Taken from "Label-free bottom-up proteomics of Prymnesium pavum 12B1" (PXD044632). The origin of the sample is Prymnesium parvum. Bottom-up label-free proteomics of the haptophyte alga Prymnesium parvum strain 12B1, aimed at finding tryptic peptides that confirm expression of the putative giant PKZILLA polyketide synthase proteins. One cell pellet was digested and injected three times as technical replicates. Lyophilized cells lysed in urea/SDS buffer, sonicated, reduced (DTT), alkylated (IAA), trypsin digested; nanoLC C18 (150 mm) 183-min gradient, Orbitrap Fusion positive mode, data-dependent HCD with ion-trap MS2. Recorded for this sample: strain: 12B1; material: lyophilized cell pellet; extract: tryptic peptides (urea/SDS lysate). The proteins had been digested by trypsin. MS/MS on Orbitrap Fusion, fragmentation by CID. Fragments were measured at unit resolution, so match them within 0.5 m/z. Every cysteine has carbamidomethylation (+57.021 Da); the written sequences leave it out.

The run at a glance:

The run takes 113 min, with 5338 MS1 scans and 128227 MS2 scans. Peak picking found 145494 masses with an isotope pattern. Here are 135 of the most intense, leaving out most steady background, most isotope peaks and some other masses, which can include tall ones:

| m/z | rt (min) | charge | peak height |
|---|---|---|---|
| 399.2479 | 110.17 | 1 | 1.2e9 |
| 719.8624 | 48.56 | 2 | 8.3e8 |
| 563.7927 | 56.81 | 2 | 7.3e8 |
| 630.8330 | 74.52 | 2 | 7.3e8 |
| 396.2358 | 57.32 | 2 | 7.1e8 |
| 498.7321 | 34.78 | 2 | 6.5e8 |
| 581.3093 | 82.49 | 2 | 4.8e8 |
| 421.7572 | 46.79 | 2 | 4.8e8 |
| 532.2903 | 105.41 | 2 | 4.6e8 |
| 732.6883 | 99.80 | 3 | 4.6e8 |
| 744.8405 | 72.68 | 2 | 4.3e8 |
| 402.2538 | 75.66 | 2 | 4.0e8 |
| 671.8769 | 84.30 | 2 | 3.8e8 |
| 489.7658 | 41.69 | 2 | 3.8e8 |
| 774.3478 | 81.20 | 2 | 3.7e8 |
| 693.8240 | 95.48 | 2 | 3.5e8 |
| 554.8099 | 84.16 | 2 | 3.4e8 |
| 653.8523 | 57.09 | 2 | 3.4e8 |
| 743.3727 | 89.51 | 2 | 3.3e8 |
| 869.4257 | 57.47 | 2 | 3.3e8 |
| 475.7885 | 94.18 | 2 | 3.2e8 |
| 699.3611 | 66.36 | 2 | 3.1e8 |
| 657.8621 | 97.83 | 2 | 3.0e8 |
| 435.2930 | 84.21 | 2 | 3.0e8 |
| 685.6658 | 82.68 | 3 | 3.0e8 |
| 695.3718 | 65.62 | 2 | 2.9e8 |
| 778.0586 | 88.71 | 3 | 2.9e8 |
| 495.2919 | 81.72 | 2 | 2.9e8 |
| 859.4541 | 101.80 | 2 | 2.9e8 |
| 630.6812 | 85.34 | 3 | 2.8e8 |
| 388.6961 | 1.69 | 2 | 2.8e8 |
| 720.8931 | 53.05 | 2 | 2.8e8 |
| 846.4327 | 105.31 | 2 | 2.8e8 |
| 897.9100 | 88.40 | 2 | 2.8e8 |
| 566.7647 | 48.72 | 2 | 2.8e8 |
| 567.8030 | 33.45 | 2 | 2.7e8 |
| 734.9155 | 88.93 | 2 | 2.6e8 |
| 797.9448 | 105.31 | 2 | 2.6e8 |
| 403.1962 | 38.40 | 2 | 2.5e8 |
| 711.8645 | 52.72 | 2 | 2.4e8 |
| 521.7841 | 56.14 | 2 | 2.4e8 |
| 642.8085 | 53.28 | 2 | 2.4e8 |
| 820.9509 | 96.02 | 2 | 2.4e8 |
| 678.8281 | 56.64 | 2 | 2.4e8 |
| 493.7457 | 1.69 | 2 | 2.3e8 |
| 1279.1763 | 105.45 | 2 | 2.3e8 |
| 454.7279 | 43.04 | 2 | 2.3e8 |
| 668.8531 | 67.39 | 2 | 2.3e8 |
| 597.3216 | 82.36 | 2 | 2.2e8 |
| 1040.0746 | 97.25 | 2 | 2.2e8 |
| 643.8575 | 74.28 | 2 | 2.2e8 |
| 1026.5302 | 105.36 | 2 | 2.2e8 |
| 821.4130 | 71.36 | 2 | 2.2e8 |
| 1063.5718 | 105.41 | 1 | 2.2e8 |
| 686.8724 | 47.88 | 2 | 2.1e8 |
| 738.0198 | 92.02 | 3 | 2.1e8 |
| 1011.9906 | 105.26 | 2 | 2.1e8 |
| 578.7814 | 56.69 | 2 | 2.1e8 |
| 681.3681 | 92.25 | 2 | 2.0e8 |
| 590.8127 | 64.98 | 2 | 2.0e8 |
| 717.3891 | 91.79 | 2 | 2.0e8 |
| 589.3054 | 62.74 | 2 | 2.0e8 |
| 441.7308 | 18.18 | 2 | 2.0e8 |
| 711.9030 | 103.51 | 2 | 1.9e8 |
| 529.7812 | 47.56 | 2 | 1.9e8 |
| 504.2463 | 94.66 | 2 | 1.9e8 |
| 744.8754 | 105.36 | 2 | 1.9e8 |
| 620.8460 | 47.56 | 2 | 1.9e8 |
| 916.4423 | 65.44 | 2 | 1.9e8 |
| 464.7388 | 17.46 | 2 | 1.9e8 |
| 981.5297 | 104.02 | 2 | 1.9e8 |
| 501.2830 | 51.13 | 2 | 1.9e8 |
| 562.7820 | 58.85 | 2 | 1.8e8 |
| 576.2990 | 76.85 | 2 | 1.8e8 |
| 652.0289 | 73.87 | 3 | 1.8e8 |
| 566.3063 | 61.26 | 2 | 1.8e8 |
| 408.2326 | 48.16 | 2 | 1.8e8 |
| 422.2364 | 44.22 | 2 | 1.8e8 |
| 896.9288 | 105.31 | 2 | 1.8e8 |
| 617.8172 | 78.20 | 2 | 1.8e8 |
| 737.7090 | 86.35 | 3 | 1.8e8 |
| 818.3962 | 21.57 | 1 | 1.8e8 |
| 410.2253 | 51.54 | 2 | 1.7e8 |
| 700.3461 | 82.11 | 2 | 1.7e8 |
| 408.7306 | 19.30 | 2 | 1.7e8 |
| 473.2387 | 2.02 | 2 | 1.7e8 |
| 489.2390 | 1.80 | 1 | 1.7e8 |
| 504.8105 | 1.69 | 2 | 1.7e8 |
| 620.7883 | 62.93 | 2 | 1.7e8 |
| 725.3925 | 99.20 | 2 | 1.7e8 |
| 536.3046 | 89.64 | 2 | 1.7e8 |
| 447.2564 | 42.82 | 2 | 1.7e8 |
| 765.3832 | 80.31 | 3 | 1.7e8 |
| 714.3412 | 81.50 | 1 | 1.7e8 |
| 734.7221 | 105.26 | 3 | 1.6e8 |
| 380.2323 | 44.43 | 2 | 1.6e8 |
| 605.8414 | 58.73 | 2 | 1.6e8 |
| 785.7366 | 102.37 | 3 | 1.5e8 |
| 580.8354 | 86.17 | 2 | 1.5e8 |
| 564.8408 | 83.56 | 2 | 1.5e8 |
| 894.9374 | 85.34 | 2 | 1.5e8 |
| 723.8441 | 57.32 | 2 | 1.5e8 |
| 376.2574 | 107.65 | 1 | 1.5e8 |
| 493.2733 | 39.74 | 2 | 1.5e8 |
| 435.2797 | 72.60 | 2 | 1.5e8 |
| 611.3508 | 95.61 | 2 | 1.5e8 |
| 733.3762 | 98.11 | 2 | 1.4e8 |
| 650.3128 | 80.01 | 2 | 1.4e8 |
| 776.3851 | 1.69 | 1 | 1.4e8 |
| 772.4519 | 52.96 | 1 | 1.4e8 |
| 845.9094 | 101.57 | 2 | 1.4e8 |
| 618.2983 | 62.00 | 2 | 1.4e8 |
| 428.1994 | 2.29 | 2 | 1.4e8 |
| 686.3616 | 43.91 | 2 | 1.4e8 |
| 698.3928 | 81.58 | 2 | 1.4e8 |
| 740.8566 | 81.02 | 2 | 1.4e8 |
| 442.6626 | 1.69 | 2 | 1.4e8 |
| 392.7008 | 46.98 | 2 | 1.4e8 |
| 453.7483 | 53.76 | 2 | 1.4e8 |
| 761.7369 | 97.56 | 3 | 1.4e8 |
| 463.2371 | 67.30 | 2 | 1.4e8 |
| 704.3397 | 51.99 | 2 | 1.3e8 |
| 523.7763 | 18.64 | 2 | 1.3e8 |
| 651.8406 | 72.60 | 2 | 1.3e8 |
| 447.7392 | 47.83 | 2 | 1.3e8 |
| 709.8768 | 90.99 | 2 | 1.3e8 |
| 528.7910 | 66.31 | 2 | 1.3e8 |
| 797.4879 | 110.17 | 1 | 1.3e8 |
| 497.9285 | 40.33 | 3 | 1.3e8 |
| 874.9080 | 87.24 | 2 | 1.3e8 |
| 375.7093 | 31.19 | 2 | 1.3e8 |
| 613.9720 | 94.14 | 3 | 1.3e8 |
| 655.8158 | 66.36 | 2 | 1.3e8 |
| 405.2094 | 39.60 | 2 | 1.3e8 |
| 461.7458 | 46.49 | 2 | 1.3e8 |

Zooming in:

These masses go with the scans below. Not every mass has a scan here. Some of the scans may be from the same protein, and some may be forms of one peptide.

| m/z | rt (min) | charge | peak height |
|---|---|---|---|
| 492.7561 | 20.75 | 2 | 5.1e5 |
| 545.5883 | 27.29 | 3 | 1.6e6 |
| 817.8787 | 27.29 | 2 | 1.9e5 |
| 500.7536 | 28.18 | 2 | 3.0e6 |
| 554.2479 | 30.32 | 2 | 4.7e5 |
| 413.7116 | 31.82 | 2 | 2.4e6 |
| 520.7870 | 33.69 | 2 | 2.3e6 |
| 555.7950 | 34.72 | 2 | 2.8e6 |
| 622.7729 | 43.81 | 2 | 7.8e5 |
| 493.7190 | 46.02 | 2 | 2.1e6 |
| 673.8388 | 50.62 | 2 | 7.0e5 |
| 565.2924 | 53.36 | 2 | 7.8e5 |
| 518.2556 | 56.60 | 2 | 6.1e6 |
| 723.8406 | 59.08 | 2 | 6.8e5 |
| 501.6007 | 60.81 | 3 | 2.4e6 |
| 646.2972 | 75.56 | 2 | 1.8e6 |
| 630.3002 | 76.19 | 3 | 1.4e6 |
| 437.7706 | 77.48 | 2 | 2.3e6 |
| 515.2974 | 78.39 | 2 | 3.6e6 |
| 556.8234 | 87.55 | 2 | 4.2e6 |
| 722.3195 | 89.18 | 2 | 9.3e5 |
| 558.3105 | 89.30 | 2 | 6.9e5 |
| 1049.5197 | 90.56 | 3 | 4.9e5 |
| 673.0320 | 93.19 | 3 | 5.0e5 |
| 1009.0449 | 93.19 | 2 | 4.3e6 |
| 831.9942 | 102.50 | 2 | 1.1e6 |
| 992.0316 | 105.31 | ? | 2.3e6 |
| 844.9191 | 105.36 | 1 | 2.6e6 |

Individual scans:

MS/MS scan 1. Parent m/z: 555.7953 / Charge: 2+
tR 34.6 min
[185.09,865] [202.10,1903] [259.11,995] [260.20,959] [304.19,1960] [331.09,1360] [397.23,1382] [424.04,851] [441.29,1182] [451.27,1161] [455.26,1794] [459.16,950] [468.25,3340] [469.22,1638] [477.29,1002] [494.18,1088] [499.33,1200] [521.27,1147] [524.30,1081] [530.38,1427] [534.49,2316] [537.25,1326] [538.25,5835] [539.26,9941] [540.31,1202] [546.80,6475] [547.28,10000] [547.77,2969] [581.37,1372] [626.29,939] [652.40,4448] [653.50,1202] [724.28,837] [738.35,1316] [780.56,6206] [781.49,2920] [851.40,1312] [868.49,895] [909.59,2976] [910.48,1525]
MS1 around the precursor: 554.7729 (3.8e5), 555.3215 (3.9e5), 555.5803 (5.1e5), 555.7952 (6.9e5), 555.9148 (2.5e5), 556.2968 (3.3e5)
Ranking:
  NSEGALAAHLK | 99%
From: glutamine--tRNA ligase (AB1Y20_008785, A0AB34ITD5)
Labelled peaks: 185.09 -> b2-NH3, 202.10 -> b2, 260.20 -> y2, 331.09 -> b3, 397.23 -> y3, 451.27 -> y4-NH3, 455.26 -> y9++, 459.16 -> b5, 468.25 -> y4, 539.26 -> y5, 540.31 -> y5 M+1, 547.28 -> p-H2O++, 626.29 -> b7-NH3, 652.40 -> y6, 653.50 -> y6 M+1, 780.56 -> y8, 781.49 -> y8 M+1, 851.40 -> b9, 909.59 -> y9, 910.48 -> y9 M+1

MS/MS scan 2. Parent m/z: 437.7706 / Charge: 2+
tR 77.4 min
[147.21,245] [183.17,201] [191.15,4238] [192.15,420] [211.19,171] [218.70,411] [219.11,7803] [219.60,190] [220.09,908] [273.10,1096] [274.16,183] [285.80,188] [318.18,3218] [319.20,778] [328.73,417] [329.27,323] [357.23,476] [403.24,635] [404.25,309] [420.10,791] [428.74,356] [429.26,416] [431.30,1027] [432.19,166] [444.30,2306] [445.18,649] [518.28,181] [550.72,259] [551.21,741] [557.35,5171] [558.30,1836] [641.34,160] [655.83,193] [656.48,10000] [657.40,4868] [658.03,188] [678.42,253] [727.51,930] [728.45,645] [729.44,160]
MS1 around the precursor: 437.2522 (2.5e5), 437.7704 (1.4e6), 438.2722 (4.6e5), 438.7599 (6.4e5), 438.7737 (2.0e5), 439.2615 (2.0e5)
Ranking:
  FAVLSPLK | 99%
From: glutamine--tRNA ligase (AB1Y20_008785, A0AB34ITD5)
Labelled peaks: 147.21 -> y1, 191.15 -> a2, 219.11 -> b2, 318.18 -> b3, 328.73 -> y6++, 357.23 -> y3, 403.24 -> a4, 428.74 -> p-H2O++, 431.30 -> b4, 432.19 -> b4 M+1, 444.30 -> y4, 445.18 -> y4 M+1, 518.28 -> b5, 557.35 -> y5, 558.30 -> y5 M+1, 656.48 -> y6, 657.40 -> y6 M+1, 727.51 -> y7, 728.45 -> b7, 729.44 -> b7 M+1

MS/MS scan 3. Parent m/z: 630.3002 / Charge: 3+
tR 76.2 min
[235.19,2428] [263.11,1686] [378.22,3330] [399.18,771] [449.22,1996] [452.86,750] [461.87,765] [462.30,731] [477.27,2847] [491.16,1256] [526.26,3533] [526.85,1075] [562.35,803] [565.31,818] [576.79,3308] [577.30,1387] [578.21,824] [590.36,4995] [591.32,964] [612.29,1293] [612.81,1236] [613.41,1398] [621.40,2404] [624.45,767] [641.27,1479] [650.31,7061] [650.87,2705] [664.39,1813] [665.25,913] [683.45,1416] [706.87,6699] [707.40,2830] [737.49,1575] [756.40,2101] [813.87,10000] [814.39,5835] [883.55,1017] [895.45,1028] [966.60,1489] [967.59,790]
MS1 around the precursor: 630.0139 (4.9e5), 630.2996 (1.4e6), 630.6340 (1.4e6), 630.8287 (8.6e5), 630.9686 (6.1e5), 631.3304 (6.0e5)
Ranking:
  VYDVLFTPEHPDEEAK | 99%
From: glutamine--tRNA ligase (AB1Y20_008785, A0AB34ITD5)
Labelled peaks: 235.19 -> a2, 263.11 -> b2, 378.22 -> b3, 477.27 -> b4, 526.26 -> y9++, 562.35 -> a5, 576.79 -> y10++, 590.36 -> b5, 591.32 -> y5, 624.45 -> p-H2O+++, 650.31 -> y11++ or b11++, 706.87 -> y12++, 737.49 -> b6, 756.40 -> y13++, 813.87 -> y14++, 895.45 -> y15++

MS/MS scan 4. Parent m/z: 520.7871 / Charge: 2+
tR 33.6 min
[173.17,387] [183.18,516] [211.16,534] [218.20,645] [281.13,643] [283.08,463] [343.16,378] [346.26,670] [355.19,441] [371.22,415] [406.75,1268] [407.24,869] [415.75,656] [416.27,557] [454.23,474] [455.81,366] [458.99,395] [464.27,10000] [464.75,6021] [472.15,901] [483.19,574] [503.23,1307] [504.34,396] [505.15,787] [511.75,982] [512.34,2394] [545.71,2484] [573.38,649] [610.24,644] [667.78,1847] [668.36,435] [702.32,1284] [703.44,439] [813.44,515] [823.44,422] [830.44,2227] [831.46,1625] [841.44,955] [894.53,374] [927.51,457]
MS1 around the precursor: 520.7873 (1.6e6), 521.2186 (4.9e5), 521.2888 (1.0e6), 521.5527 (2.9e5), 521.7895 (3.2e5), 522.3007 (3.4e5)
Ranking:
  LPQENLQAK | 99%
From: glutamine--tRNA ligase (AB1Y20_008785, A0AB34ITD5)
Labelled peaks: 183.18 -> a2, 211.16 -> b2, 218.20 -> y2, 346.26 -> y3, 406.75 -> y7-H2O++, 415.75 -> y7++, 464.27 -> y8++, 511.75 -> p-H2O++, 573.38 -> y5, 702.32 -> y6, 703.44 -> y6 M+1, 813.44 -> y7-NH3, 823.44 -> b7, 830.44 -> y7, 894.53 -> b8, 927.51 -> y8

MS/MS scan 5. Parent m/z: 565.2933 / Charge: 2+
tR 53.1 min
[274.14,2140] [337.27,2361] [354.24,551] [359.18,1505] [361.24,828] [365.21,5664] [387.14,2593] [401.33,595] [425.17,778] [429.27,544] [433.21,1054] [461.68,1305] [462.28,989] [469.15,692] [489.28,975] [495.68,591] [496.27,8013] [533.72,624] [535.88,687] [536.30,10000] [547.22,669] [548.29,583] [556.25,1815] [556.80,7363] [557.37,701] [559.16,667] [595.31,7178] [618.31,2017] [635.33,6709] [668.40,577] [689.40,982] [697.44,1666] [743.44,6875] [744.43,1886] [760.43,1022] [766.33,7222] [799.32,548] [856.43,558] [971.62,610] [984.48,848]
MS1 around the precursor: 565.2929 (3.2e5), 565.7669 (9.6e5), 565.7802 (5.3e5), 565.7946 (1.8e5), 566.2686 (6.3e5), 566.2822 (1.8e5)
Ranking:
  SADLPLASAER | 98%
From: Protein kinase domain-containing protein (AB1Y20_016213, A0AB34IFG2)
Labelled peaks: 274.14 -> b3, 359.18 -> a4, 387.14 -> b4, 462.28 -> y4, 556.25 -> p-H2O++, 668.40 -> b7, 743.44 -> y7, 744.43 -> y7 M+1, 856.43 -> y8, 971.62 -> y9

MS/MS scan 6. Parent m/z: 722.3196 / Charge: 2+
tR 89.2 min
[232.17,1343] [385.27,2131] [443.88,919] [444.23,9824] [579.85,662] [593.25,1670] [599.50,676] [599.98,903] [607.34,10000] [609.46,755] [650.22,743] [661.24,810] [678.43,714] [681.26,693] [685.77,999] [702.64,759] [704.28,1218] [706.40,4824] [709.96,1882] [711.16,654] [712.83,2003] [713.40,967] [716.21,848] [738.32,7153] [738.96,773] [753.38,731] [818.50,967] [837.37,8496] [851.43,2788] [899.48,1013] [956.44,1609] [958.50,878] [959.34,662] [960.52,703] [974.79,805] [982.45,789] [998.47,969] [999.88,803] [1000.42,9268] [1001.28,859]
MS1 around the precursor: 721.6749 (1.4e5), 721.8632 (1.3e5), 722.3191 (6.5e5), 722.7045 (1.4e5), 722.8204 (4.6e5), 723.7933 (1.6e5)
Ranking:
  GVECFIMYPDGR | 99%
From: threonine synthase (AB1Y20_002881, A0AB34JC00)
Labelled peaks: 232.17 -> y2, 444.23 -> y4, 579.85 -> y9++, 593.25 -> b5, 607.34 -> y5, 678.43 -> a6, 706.40 -> b6, 713.40 -> p-H2O++, 738.32 -> y6, 837.37 -> b7, 851.43 -> y7, 982.45 -> b8-H2O, 998.47 -> y8, 1000.42 -> b8, 1001.28 -> b8 M+1

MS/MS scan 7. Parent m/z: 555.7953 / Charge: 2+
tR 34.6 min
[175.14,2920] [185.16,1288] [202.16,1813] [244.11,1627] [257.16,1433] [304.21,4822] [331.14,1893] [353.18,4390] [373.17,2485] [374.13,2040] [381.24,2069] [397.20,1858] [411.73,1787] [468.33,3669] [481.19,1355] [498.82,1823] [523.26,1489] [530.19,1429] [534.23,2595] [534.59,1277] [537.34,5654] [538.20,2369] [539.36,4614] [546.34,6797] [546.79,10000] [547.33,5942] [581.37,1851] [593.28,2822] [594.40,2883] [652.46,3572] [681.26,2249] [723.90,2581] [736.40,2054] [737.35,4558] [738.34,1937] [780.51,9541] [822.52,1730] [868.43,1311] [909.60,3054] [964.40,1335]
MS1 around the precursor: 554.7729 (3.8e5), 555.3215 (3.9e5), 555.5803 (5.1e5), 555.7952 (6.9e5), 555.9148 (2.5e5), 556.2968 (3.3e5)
The same precursor as scan 1 and at about the same time. Shared peaks include that scan's b2, b3, y3, y4, y5, y6, y8 and y9.
Ranking:
  NSEGALAAHLK | 99%
From: glutamine--tRNA ligase (AB1Y20_008785, A0AB34ITD5)
Labelled peaks: 185.16 -> b2-NH3, 202.16 -> b2, 331.14 -> b3, 397.20 -> y3, 468.33 -> y4, 498.82 -> y10++, 539.36 -> y5, 546.79 -> p-H2O++, 652.46 -> y6, 780.51 -> y8, 909.60 -> y9, 964.40 -> b10

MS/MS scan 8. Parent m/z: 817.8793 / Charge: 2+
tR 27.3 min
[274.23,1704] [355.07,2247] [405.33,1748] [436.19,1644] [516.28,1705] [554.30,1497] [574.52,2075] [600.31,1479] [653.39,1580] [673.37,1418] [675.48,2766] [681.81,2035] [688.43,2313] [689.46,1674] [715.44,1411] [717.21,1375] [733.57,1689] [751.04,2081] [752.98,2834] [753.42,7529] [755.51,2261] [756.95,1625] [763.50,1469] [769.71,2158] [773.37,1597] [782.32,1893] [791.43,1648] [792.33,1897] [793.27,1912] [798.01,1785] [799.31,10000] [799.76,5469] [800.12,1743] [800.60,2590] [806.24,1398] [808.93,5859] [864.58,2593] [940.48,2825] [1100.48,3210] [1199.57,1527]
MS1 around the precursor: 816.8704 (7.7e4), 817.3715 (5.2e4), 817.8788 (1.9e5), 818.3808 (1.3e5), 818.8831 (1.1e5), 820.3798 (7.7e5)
Ranking:
  SGGAYVCHQTGEQIK | 99%
From: glutamine--tRNA ligase (AB1Y20_008785, A0AB34ITD5)
Labelled peaks: 436.19 -> b5, 574.52 -> y5, 600.31 -> y10++, 675.48 -> y6, 681.81 -> y11++, 688.43 -> b13++, 808.93 -> p-H2O++, 940.48 -> y8, 1100.48 -> y9, 1199.57 -> y10

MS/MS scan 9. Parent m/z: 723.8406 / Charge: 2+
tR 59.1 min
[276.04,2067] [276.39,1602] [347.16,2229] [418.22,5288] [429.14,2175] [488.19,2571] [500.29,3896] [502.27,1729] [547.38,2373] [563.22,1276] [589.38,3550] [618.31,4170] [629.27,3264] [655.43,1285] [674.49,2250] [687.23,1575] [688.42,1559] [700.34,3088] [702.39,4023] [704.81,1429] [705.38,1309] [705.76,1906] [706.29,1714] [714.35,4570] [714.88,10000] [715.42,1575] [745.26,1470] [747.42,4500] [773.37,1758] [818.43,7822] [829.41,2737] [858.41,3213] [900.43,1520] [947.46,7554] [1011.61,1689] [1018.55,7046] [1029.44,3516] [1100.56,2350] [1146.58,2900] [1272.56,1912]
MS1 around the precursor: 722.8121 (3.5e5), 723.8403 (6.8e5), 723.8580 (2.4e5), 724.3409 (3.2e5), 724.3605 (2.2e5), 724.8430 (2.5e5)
Ranking:
  ASAAQAEAEAEAATR | 99%
From: PDZ domain-containing protein (AB1Y20_023416, A0AB34JG67)
Labelled peaks: 276.04 -> y2, 347.16 -> y3, 418.22 -> y4, 429.14 -> b5, 500.29 -> b6, 547.38 -> y5, 618.31 -> y6, 629.27 -> b7, 700.34 -> b8, 714.88 -> p-H2O++, 747.42 -> y7, 818.43 -> y8, 829.41 -> b9, 900.43 -> b10, 947.46 -> y9, 1018.55 -> y10, 1029.44 -> b11, 1100.56 -> b12, 1146.58 -> y11, 1272.56 -> b14

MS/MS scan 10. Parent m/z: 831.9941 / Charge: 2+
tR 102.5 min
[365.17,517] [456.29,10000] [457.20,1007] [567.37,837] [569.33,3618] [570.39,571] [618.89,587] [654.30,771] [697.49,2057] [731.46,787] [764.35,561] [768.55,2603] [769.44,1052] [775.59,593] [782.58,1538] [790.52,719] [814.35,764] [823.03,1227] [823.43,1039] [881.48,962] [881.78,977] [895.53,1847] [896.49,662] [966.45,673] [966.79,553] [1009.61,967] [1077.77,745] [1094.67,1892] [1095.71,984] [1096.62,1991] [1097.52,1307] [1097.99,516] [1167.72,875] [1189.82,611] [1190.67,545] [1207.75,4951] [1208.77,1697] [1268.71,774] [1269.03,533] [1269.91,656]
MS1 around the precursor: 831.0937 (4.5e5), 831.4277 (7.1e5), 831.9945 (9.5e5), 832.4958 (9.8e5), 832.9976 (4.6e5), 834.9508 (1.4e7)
Ranking:
  LPALTASQLAQLPAIR | 99%
From: VWFA domain-containing protein (AB1Y20_001358, A0AB34KBT6)
Labelled peaks: 456.29 -> y4, 457.20 -> y4 M+1, 567.37 -> b6, 569.33 -> y5, 570.39 -> y5 M+1, 654.30 -> b7, 697.49 -> y6, 764.35 -> b8-H2O, 768.55 -> y7, 769.44 -> y7 M+1, 775.59 -> y15++, 782.58 -> b8, 823.03 -> p-H2O++, 881.48 -> y8, 895.53 -> b9, 896.49 -> b9 M+1, 966.45 -> b10, 1009.61 -> y9, 1094.67 -> b11, 1095.71 -> b11 M+1, 1096.62 -> y10, 1097.52 -> y10 M+1, 1167.72 -> y11, 1189.82 -> b12-H2O, 1207.75 -> b12, 1208.77 -> b12 M+1, 1268.71 -> y12

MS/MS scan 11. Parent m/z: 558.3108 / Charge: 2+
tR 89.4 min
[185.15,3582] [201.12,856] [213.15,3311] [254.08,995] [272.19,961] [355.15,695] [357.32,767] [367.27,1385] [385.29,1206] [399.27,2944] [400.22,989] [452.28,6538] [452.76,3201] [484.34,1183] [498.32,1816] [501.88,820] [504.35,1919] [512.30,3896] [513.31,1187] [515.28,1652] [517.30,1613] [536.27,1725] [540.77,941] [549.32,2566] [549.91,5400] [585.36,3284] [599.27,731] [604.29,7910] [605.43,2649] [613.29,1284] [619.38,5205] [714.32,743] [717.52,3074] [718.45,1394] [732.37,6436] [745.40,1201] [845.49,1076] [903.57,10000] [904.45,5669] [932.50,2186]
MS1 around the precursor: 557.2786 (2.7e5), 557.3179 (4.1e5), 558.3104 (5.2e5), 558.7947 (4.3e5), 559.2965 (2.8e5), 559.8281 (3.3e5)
Ranking:
  LVWLSDNLR | 99%
From: PDZ domain-containing protein (AB1Y20_023416, A0AB34JG67)
Labelled peaks: 185.15 -> a2, 213.15 -> b2, 385.29 -> y3-NH3, 399.27 -> b3, 400.22 -> b3 M+1, 452.28 -> y7++, 484.34 -> a4, 501.88 -> y8++, 512.30 -> b4, 513.31 -> b4 M+1, 517.30 -> y4, 549.32 -> p-H2O++, 599.27 -> b5, 604.29 -> y5, 605.43 -> y5 M+1, 714.32 -> b6, 717.52 -> y6, 718.45 -> y6 M+1, 903.57 -> y7, 904.45 -> y7 M+1

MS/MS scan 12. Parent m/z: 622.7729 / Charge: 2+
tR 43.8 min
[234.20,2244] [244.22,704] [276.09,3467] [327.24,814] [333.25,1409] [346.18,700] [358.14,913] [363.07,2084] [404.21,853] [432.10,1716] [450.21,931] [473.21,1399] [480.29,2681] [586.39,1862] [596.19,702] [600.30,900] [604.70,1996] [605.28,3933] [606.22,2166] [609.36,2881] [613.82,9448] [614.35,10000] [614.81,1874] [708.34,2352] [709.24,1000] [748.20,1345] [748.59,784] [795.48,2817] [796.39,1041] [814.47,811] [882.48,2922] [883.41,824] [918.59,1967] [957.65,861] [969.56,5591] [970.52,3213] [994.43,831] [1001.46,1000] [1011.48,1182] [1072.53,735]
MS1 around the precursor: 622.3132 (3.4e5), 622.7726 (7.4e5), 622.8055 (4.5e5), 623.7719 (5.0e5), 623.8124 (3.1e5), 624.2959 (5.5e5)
Ranking:
  CDSSSVEFVSK | 99%
From: glutamine--tRNA ligase (AB1Y20_008785, A0AB34ITD5)
Labelled peaks: 234.20 -> y2, 276.09 -> b2, 333.25 -> y3, 363.07 -> b3, 432.10 -> b4-H2O, 450.21 -> b4, 480.29 -> y4, 609.36 -> y5, 613.82 -> p-H2O++, 708.34 -> y6, 709.24 -> y6 M+1, 795.48 -> y7, 796.39 -> y7 M+1, 882.48 -> y8, 883.41 -> y8 M+1, 969.56 -> y9, 970.52 -> y9 M+1, 1011.48 -> b9

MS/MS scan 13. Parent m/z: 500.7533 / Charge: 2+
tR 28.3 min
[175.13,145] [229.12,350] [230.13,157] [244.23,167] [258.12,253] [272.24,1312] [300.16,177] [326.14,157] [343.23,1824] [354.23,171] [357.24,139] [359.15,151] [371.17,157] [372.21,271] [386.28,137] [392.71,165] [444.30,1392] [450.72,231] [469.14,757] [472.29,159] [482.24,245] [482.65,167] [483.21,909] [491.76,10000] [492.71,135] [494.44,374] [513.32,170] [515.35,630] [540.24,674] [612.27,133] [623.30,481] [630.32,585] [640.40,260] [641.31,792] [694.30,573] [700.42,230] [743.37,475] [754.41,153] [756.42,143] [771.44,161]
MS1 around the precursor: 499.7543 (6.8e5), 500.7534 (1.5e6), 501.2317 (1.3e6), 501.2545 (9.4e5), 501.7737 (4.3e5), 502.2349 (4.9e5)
Ranking:
  QELDATAPR | 99%
From: glutamine--tRNA ligase (AB1Y20_008785, A0AB34ITD5)
Labelled peaks: 258.12 -> b2, 272.24 -> y2, 343.23 -> y3 or a3, 372.21 -> y7++, 444.30 -> y4, 469.14 -> b4-NH3, 491.76 -> p-H2O++, 515.35 -> y5, 540.24 -> b5-NH3, 640.40 -> b6-H2O, 641.31 -> b6-NH3, 743.37 -> y7

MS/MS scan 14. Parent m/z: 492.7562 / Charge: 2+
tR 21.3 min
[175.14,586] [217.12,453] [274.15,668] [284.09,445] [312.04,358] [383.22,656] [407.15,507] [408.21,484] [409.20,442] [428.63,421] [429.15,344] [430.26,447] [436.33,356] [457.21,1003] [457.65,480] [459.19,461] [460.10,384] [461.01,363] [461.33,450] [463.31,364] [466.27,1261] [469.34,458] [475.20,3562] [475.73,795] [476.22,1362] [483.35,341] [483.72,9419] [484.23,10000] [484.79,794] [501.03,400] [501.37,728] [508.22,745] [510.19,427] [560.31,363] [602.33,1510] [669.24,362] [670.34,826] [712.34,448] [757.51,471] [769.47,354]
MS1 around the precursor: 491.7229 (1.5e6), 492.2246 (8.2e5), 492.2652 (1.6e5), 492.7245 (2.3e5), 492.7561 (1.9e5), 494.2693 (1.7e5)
Ranking:
  APDVTPTQR | 99%
From: VWFA domain-containing protein (AB1Y20_001358, A0AB34KBT6)
Labelled peaks: 175.14 -> y1, 284.09 -> b3, 383.22 -> b4, 457.21 -> y8++, 466.27 -> b5-H2O, 483.35 -> y4-H2O, 483.72 -> p-H2O++, 501.37 -> y4, 602.33 -> y5

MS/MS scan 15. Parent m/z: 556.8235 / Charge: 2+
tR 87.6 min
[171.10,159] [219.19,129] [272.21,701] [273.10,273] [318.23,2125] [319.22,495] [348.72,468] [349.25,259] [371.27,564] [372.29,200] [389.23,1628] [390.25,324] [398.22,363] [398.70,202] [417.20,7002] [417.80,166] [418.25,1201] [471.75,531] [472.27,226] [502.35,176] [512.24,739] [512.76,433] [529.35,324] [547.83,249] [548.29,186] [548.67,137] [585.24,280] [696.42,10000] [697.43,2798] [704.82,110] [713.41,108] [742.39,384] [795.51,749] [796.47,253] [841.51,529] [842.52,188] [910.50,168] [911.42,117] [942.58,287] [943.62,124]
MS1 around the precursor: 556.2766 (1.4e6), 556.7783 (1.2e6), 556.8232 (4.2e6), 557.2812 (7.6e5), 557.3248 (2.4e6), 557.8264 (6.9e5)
Ranking:
  GLFVPEVVPR | 99%
From: threonine synthase (AB1Y20_002881, A0AB34JC00)
Labelled peaks: 171.10 -> b2, 272.21 -> y2, 318.23 -> b3, 348.72 -> y6++, 371.27 -> y3, 372.29 -> y3 M+1, 389.23 -> a4, 398.22 -> y7++, 417.20 -> b4, 471.75 -> y8++, 547.83 -> p-H2O++, 696.42 -> y6, 697.43 -> y6 M+1, 742.39 -> b7, 795.51 -> y7, 796.47 -> y7 M+1, 841.51 -> b8, 842.52 -> b8 M+1, 942.58 -> y8, 943.62 -> y8 M+1

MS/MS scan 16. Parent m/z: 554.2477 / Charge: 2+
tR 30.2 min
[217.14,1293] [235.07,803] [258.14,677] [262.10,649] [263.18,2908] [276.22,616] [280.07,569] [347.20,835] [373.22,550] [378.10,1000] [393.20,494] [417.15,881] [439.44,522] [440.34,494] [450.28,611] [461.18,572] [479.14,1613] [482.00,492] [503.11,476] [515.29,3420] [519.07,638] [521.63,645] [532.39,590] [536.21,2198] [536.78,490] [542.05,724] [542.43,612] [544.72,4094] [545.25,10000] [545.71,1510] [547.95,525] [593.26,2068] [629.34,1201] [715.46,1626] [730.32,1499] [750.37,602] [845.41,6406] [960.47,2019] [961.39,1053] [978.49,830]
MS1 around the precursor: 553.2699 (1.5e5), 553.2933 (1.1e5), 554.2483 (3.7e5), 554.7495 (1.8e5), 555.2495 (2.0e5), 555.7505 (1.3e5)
Ranking:
  FDDTNPAAEK | 99%
From: glutamine--tRNA ligase (AB1Y20_008785, A0AB34ITD5)
Labelled peaks: 235.07 -> a2, 263.18 -> b2, 276.22 -> y2, 347.20 -> y3, 378.10 -> b3, 461.18 -> b4-H2O, 479.14 -> b4, 515.29 -> y5, 545.25 -> p-H2O++, 593.26 -> b5, 629.34 -> y6, 730.32 -> y7, 845.41 -> y8, 960.47 -> y9

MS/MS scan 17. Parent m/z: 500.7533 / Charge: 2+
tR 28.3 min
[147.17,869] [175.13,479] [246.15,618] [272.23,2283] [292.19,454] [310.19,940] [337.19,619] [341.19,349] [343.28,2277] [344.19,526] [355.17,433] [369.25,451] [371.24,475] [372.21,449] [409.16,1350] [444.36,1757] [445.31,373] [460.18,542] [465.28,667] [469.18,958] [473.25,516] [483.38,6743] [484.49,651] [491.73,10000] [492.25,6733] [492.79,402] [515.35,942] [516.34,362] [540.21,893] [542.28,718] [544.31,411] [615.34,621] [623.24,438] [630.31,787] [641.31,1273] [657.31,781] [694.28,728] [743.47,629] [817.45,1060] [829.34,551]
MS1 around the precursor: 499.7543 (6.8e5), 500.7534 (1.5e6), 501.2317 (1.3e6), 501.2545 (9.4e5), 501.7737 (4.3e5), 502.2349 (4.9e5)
Same precursor as scan 13 and at about the same time. Recurring here: scan 13's y2, y4, y5 and y7.
Ranking:
  QELDATAPR | 99%
From: glutamine--tRNA ligase (AB1Y20_008785, A0AB34ITD5)
Labelled peaks: 175.13 -> y1, 272.23 -> y2, 343.28 -> y3 or a3, 371.24 -> b3, 444.36 -> y4, 445.31 -> y4 M+1, 469.18 -> b4-NH3, 491.73 -> p-H2O++, 515.35 -> y5, 516.34 -> y5 M+1, 540.21 -> b5-NH3, 641.31 -> b6-NH3, 743.47 -> y7

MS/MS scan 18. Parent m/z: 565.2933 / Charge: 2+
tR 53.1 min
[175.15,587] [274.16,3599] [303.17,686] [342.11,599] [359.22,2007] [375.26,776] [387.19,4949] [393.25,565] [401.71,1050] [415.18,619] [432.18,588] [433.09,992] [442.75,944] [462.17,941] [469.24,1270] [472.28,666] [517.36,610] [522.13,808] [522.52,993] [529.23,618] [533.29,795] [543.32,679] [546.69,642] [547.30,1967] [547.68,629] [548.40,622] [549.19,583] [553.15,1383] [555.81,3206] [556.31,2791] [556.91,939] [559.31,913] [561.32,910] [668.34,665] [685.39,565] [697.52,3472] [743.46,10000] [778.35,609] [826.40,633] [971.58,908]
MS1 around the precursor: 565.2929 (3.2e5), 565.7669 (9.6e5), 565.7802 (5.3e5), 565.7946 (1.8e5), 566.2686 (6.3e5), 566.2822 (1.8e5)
Same precursor as scan 5 and at about the same time. Shared peaks include that scan's b3, b4, b7, y4, y7 and y9.
Ranking:
  SADLPLASAER | 99%
From: Protein kinase domain-containing protein (AB1Y20_016213, A0AB34IFG2)
Labelled peaks: 175.15 -> y1, 274.16 -> b3, 359.22 -> a4, 375.26 -> y3, 387.19 -> b4, 462.17 -> y4, 522.13 -> y10++, 533.29 -> y5, 555.81 -> p-H2O++, 668.34 -> b7, 743.46 -> y7, 826.40 -> b9, 971.58 -> y9

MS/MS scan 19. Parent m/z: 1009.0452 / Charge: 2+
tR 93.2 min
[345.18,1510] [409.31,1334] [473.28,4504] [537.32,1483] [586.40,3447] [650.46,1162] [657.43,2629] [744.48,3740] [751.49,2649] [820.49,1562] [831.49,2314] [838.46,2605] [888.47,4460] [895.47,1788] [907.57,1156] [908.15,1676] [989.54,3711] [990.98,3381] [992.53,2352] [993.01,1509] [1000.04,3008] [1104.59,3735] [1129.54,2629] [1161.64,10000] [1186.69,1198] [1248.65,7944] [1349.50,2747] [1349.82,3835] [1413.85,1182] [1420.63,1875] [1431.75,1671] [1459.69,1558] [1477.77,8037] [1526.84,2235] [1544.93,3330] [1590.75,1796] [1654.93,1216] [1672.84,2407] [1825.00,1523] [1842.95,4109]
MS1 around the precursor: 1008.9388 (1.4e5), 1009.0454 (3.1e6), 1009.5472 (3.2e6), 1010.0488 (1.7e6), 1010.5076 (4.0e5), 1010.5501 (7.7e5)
Ranking:
  LITVLGATSGDTGSSAIQGLR | 99%
From: threonine synthase (AB1Y20_002881, A0AB34JC00)
Labelled peaks: 345.18 -> y3, 409.31 -> b4-H2O, 473.28 -> y4, 586.40 -> y5, 650.46 -> b7-H2O, 657.43 -> y6, 744.48 -> y7, 751.49 -> b8-H2O, 831.49 -> y8, 838.46 -> b9-H2O, 888.47 -> y9, 895.47 -> b10-H2O, 989.54 -> y10, 1000.04 -> p-H2O++, 1104.59 -> y11, 1129.54 -> b12, 1161.64 -> y12, 1186.69 -> b13, 1248.65 -> y13, 1349.82 -> y14, 1413.85 -> b16-H2O, 1420.63 -> y15, 1431.75 -> b16, 1459.69 -> y16-H2O, 1477.77 -> y16, 1526.84 -> b17-H2O, 1544.93 -> b17, 1590.75 -> y17, 1654.93 -> b18-H2O, 1672.84 -> b18 or y18-NH3, 1825.00 -> b20-H2O, 1842.95 -> b20

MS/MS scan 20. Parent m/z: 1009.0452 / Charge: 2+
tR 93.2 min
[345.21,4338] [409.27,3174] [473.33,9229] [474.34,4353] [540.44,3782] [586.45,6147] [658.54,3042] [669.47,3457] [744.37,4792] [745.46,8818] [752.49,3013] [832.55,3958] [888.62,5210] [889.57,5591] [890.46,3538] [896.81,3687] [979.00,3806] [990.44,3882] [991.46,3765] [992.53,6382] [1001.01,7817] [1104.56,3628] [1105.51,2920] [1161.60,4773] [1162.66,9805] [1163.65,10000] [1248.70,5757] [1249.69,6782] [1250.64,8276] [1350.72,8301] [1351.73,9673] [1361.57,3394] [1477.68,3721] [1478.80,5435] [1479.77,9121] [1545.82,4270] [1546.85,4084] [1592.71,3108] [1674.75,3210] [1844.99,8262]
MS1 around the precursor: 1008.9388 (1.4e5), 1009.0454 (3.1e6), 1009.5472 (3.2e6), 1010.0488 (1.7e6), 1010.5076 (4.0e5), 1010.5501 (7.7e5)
Same precursor as scan 19 and at about the same time. The peaks in common include scan 19's y4, y5, y7, y9, y11, y12, y13 and y16.
Ranking:
  LITVLGATSGDTGSSAIQGLR | 90%
From: threonine synthase (AB1Y20_002881, A0AB34JC00)
Labelled peaks: 345.21 -> y3, 409.27 -> b4-H2O, 473.33 -> y4, 540.44 -> b5, 586.45 -> y5, 744.37 -> y7, 888.62 -> y9, 1104.56 -> y11, 1105.51 -> y11 M+1, 1161.60 -> y12, 1248.70 -> y13, 1477.68 -> y16

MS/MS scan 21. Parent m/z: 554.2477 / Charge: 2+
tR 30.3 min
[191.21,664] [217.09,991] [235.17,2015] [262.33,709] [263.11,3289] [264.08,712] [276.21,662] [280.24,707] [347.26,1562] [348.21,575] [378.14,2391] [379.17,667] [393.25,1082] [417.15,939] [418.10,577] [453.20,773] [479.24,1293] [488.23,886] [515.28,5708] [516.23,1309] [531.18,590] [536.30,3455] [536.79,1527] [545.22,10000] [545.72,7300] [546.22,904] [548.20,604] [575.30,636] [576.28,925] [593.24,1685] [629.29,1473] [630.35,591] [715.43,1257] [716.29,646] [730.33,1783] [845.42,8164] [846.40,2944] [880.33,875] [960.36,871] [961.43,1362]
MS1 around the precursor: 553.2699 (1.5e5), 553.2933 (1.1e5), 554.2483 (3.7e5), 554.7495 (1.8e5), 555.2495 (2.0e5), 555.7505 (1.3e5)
Same precursor as scan 16 and at about the same time. Recurring here: that scan's b5, y2, y3, y5, y6, y7, y8 and y9.
Ranking:
  FDDTNPAAEK | 99%
From: glutamine--tRNA ligase (AB1Y20_008785, A0AB34ITD5)
Labelled peaks: 235.17 -> a2, 263.11 -> b2, 276.21 -> y2, 347.26 -> y3, 378.14 -> b3, 379.17 -> b3 M+1, 479.24 -> b4, 515.28 -> y5, 516.23 -> y5 M+1, 545.22 -> p-H2O++, 575.30 -> b5-H2O, 576.28 -> b5-NH3, 593.24 -> b5, 629.29 -> y6, 630.35 -> y6 M+1, 730.33 -> y7, 845.42 -> y8, 846.40 -> y8 M+1, 960.36 -> y9, 961.43 -> b9

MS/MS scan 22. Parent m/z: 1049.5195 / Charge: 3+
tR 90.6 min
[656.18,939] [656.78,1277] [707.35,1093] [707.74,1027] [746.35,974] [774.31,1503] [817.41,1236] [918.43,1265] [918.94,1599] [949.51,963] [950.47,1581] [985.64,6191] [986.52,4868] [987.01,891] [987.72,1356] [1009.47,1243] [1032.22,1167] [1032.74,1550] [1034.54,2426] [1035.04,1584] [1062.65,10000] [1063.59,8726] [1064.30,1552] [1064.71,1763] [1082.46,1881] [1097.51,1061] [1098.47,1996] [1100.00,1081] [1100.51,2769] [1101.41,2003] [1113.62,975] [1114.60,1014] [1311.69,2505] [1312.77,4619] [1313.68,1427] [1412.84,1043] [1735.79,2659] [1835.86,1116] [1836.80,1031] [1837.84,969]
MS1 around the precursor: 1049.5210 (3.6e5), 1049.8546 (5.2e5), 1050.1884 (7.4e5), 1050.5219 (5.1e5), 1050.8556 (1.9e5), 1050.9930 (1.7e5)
Ranking:
  (ac)-AALLNEHSALPTDSGSQTPTGAPAATEQQLK | 90%
From: VWFA domain-containing protein (AB1Y20_001358, A0AB34KBT6)
Labelled peaks: 746.35 -> y6, 774.31 -> b7-NH3, 817.41 -> y7, 918.94 -> b18++, 949.51 -> b9, 985.64 -> y9, 986.52 -> y9 M+1, 1062.65 -> b10, 1100.00 -> y22++, 1113.62 -> y11, 1311.69 -> y13 or y26++, 1412.84 -> y14, 1835.86 -> b18, 1836.80 -> b18 M+1

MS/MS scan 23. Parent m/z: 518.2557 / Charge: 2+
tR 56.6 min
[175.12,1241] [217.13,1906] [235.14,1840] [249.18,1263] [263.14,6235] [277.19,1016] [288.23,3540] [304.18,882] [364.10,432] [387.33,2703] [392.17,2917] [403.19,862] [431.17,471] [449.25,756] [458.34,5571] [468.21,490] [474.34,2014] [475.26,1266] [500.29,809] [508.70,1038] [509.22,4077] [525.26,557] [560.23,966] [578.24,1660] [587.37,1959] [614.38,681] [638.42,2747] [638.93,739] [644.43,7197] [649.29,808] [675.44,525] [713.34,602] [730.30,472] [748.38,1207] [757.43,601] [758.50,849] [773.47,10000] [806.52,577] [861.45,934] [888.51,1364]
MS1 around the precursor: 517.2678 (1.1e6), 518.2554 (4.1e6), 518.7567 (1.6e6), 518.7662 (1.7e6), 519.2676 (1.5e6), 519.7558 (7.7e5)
Ranking:
  FDEGEAVLR | 99%
From: glutamine--tRNA ligase (AB1Y20_008785, A0AB34ITD5)
Labelled peaks: 175.12 -> y1, 235.14 -> a2, 263.14 -> b2, 288.23 -> y2, 364.10 -> a3, 387.33 -> y3, 392.17 -> b3, 431.17 -> b4-H2O, 449.25 -> b4, 458.34 -> y4, 509.22 -> p-H2O++, 560.23 -> b5-H2O, 578.24 -> b5, 587.37 -> y5, 644.43 -> y6, 649.29 -> b6, 730.30 -> b7-H2O, 748.38 -> b7, 773.47 -> y7, 861.45 -> b8, 888.51 -> y8

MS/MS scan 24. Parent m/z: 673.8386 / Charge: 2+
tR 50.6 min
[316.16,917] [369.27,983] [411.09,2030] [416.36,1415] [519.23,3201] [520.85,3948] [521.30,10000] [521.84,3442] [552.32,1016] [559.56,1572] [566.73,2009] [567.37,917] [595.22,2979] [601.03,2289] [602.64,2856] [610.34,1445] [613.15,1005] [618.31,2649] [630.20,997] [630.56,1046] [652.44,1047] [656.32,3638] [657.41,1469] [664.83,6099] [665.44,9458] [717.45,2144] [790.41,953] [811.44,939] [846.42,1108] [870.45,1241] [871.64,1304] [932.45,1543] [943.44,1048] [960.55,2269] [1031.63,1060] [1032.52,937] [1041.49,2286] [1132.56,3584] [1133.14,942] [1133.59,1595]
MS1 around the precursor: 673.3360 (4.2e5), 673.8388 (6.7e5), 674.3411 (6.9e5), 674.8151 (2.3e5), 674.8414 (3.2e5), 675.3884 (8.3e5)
Ranking:
  TLTANEVVDQEK | 99%
From: Uncharacterized protein (AB1Y20_020066, A0AB34JWW5)
Labelled peaks: 316.16 -> b3, 369.27 -> b4-H2O, 519.23 -> y4, 566.73 -> y10++, 618.31 -> y5, 630.20 -> b6, 664.83 -> p-H2O++, 717.45 -> y6, 811.44 -> b8-NH3, 846.42 -> y7, 943.44 -> b9, 960.55 -> y8, 1031.63 -> y9, 1132.56 -> y10

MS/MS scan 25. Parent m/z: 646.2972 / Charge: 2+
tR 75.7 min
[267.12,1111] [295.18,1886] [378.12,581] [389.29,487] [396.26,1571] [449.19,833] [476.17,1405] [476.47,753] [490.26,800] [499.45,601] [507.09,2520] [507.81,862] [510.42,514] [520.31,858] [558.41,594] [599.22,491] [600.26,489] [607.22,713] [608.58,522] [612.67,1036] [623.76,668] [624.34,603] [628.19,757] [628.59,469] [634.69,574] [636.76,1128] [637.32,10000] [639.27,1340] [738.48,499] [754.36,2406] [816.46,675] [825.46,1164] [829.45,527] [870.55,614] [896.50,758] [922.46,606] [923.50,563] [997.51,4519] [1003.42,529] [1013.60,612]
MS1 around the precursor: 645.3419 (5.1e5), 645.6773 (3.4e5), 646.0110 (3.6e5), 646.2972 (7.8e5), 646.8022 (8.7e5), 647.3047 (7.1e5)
Ranking:
  FFTAADYSVDR | 99%
From: threonine synthase (AB1Y20_002881, A0AB34JC00)
Labelled peaks: 267.12 -> a2, 295.18 -> b2, 389.29 -> y3, 396.26 -> b3, 449.19 -> b4-H2O, 476.17 -> y4, 490.26 -> y9-H2O++, 499.45 -> y9++, 510.42 -> a5, 520.31 -> b5-H2O, 637.32 -> p-H2O++, 639.27 -> y5, 754.36 -> y6, 816.46 -> b7, 825.46 -> y7, 896.50 -> y8, 997.51 -> y9

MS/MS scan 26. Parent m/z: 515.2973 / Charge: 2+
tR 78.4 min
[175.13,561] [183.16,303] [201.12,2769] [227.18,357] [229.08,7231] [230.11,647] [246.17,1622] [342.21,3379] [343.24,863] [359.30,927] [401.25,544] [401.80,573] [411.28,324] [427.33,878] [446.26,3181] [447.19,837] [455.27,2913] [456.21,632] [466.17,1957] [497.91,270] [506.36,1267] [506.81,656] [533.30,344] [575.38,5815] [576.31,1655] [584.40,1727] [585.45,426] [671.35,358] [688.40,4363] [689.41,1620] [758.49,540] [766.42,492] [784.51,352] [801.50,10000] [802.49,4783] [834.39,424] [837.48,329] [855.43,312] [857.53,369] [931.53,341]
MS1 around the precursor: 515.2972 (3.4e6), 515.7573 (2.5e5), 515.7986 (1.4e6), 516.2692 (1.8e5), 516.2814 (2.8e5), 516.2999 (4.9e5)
Ranking:
  VELLESIAR | 99%
From: glutamine--tRNA ligase (AB1Y20_008785, A0AB34ITD5)
Labelled peaks: 175.13 -> y1, 201.12 -> a2, 229.08 -> b2, 246.17 -> y2, 342.21 -> b3, 359.30 -> y3, 401.25 -> y7++, 427.33 -> a4, 446.26 -> y4, 447.19 -> y4 M+1, 455.27 -> b4, 456.21 -> b4 M+1, 466.17 -> y8++, 506.36 -> p-H2O++, 575.38 -> y5, 576.31 -> y5 M+1, 584.40 -> b5, 585.45 -> b5 M+1, 688.40 -> y6, 689.41 -> y6 M+1, 766.42 -> b7-H2O, 801.50 -> y7, 802.49 -> y7 M+1, 837.48 -> b8-H2O, 855.43 -> b8

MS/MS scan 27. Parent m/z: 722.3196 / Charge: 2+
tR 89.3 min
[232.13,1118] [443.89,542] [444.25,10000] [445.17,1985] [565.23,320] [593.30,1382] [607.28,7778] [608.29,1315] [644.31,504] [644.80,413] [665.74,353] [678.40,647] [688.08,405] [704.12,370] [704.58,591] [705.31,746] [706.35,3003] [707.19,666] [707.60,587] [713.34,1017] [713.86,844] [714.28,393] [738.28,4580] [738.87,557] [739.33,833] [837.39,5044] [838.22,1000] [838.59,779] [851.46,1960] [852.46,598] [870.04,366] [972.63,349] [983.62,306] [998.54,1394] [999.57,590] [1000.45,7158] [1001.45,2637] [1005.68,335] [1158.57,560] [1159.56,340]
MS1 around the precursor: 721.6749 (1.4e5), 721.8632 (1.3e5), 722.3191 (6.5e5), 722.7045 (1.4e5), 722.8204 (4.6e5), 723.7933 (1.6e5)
The same precursor as scan 6 and at about the same time. Shared peaks include that scan's b7, b8, y2, y4, y5, y6, y7 and y8.
Ranking:
  GVECFIMYPDGR | 99%
From: threonine synthase (AB1Y20_002881, A0AB34JC00)
Labelled peaks: 232.13 -> y2, 444.25 -> y4, 445.17 -> y4 M+1, 565.23 -> a5, 593.30 -> b5, 607.28 -> y5, 608.29 -> y5 M+1, 644.31 -> y10++, 678.40 -> a6, 706.35 -> b6, 707.19 -> b6 M+1, 713.34 -> p-H2O++, 738.28 -> y6, 837.39 -> b7, 838.22 -> b7 M+1, 851.46 -> y7, 852.46 -> y7 M+1, 998.54 -> y8, 999.57 -> y8 M+1, 1000.45 -> b8, 1001.45 -> b8 M+1, 1158.57 -> y9, 1159.56 -> y9 M+1

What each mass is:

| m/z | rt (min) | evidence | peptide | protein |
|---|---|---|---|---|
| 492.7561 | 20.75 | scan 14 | APDVTPTQR | VWFA domain-containing protein (A0AB34KBT6) |
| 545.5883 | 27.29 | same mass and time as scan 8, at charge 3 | SGGAYVCHQTGEQIK | glutamine--tRNA ligase (A0AB34ITD5) |
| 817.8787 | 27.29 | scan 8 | SGGAYVCHQTGEQIK | glutamine--tRNA ligase (A0AB34ITD5) |
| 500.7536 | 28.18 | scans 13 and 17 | QELDATAPR | glutamine--tRNA ligase (A0AB34ITD5) |
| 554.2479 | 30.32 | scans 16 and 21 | FDDTNPAAEK | glutamine--tRNA ligase (A0AB34ITD5) |
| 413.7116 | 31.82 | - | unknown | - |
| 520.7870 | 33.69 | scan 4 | LPQENLQAK | glutamine--tRNA ligase (A0AB34ITD5) |
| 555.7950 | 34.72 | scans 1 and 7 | NSEGALAAHLK | glutamine--tRNA ligase (A0AB34ITD5) |
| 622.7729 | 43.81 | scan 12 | CDSSSVEFVSK | glutamine--tRNA ligase (A0AB34ITD5) |
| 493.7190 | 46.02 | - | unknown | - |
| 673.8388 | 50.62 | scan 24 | TLTANEVVDQEK | Uncharacterized protein (A0AB34JWW5) |
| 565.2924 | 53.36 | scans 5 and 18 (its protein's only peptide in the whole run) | SADLPLASAER | Protein kinase domain-containing protein (A0AB34IFG2) (rests on one peptide) |
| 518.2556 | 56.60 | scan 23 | FDEGEAVLR | glutamine--tRNA ligase (A0AB34ITD5) |
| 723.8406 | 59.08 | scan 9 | ASAAQAEAEAEAATR | PDZ domain-containing protein (A0AB34JG67) |
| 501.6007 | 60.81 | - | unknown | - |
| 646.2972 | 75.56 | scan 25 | FFTAADYSVDR | threonine synthase (A0AB34JC00) |
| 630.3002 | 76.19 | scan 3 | VYDVLFTPEHPDEEAK | glutamine--tRNA ligase (A0AB34ITD5) |
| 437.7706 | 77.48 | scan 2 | FAVLSPLK | glutamine--tRNA ligase (A0AB34ITD5) |
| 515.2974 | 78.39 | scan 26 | VELLESIAR | glutamine--tRNA ligase (A0AB34ITD5) |
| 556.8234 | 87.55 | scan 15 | GLFVPEVVPR | threonine synthase (A0AB34JC00) |
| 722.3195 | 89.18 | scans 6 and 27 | GVECFIMYPDGR | threonine synthase (A0AB34JC00) |
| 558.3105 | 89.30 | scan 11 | LVWLSDNLR | PDZ domain-containing protein (A0AB34JG67) |
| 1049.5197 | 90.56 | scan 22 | (ac)-AALLNEHSALPTDSGSQTPTGAPAATEQQLK | VWFA domain-containing protein (A0AB34KBT6) |
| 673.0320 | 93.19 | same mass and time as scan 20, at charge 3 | LITVLGATSGDTGSSAIQGLR | threonine synthase (A0AB34JC00) |
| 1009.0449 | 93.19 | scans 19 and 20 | LITVLGATSGDTGSSAIQGLR | threonine synthase (A0AB34JC00) |
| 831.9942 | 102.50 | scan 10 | LPALTASQLAQLPAIR | VWFA domain-containing protein (A0AB34KBT6) |
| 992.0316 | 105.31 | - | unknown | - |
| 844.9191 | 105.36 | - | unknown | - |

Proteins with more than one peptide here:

- Scans 1, 2, 3, 4, 7, 8, 12, 13, 16, 17, 21, 23 and 26: 10 peptides of glutamine--tRNA ligase (AB1Y20_008785, A0AB34ITD5). These scans cover residues 55-65, 99-107, 122-132, 177-186, 227-241, 288-296, 449-466, 468-475 and 590-605 of its 702 residues.
- Scans 6, 15, 19, 20, 25 and 27: 4 peptides of threonine synthase (AB1Y20_002881, A0AB34JC00). These scans cover residues 79-88, 186-206, 210-221 and 348-358 of its 533 residues.
- Scans 9 and 11: 2 peptides of PDZ domain-containing protein (AB1Y20_023416, A0AB34JG67). These scans cover residues 243-257 and 424-432 of its 698 residues.
- Scans 10, 14 and 22: 3 peptides of VWFA domain-containing protein (AB1Y20_001358, A0AB34KBT6). These scans cover residues 2-32, 58-66 and 309-324 of its 531 residues.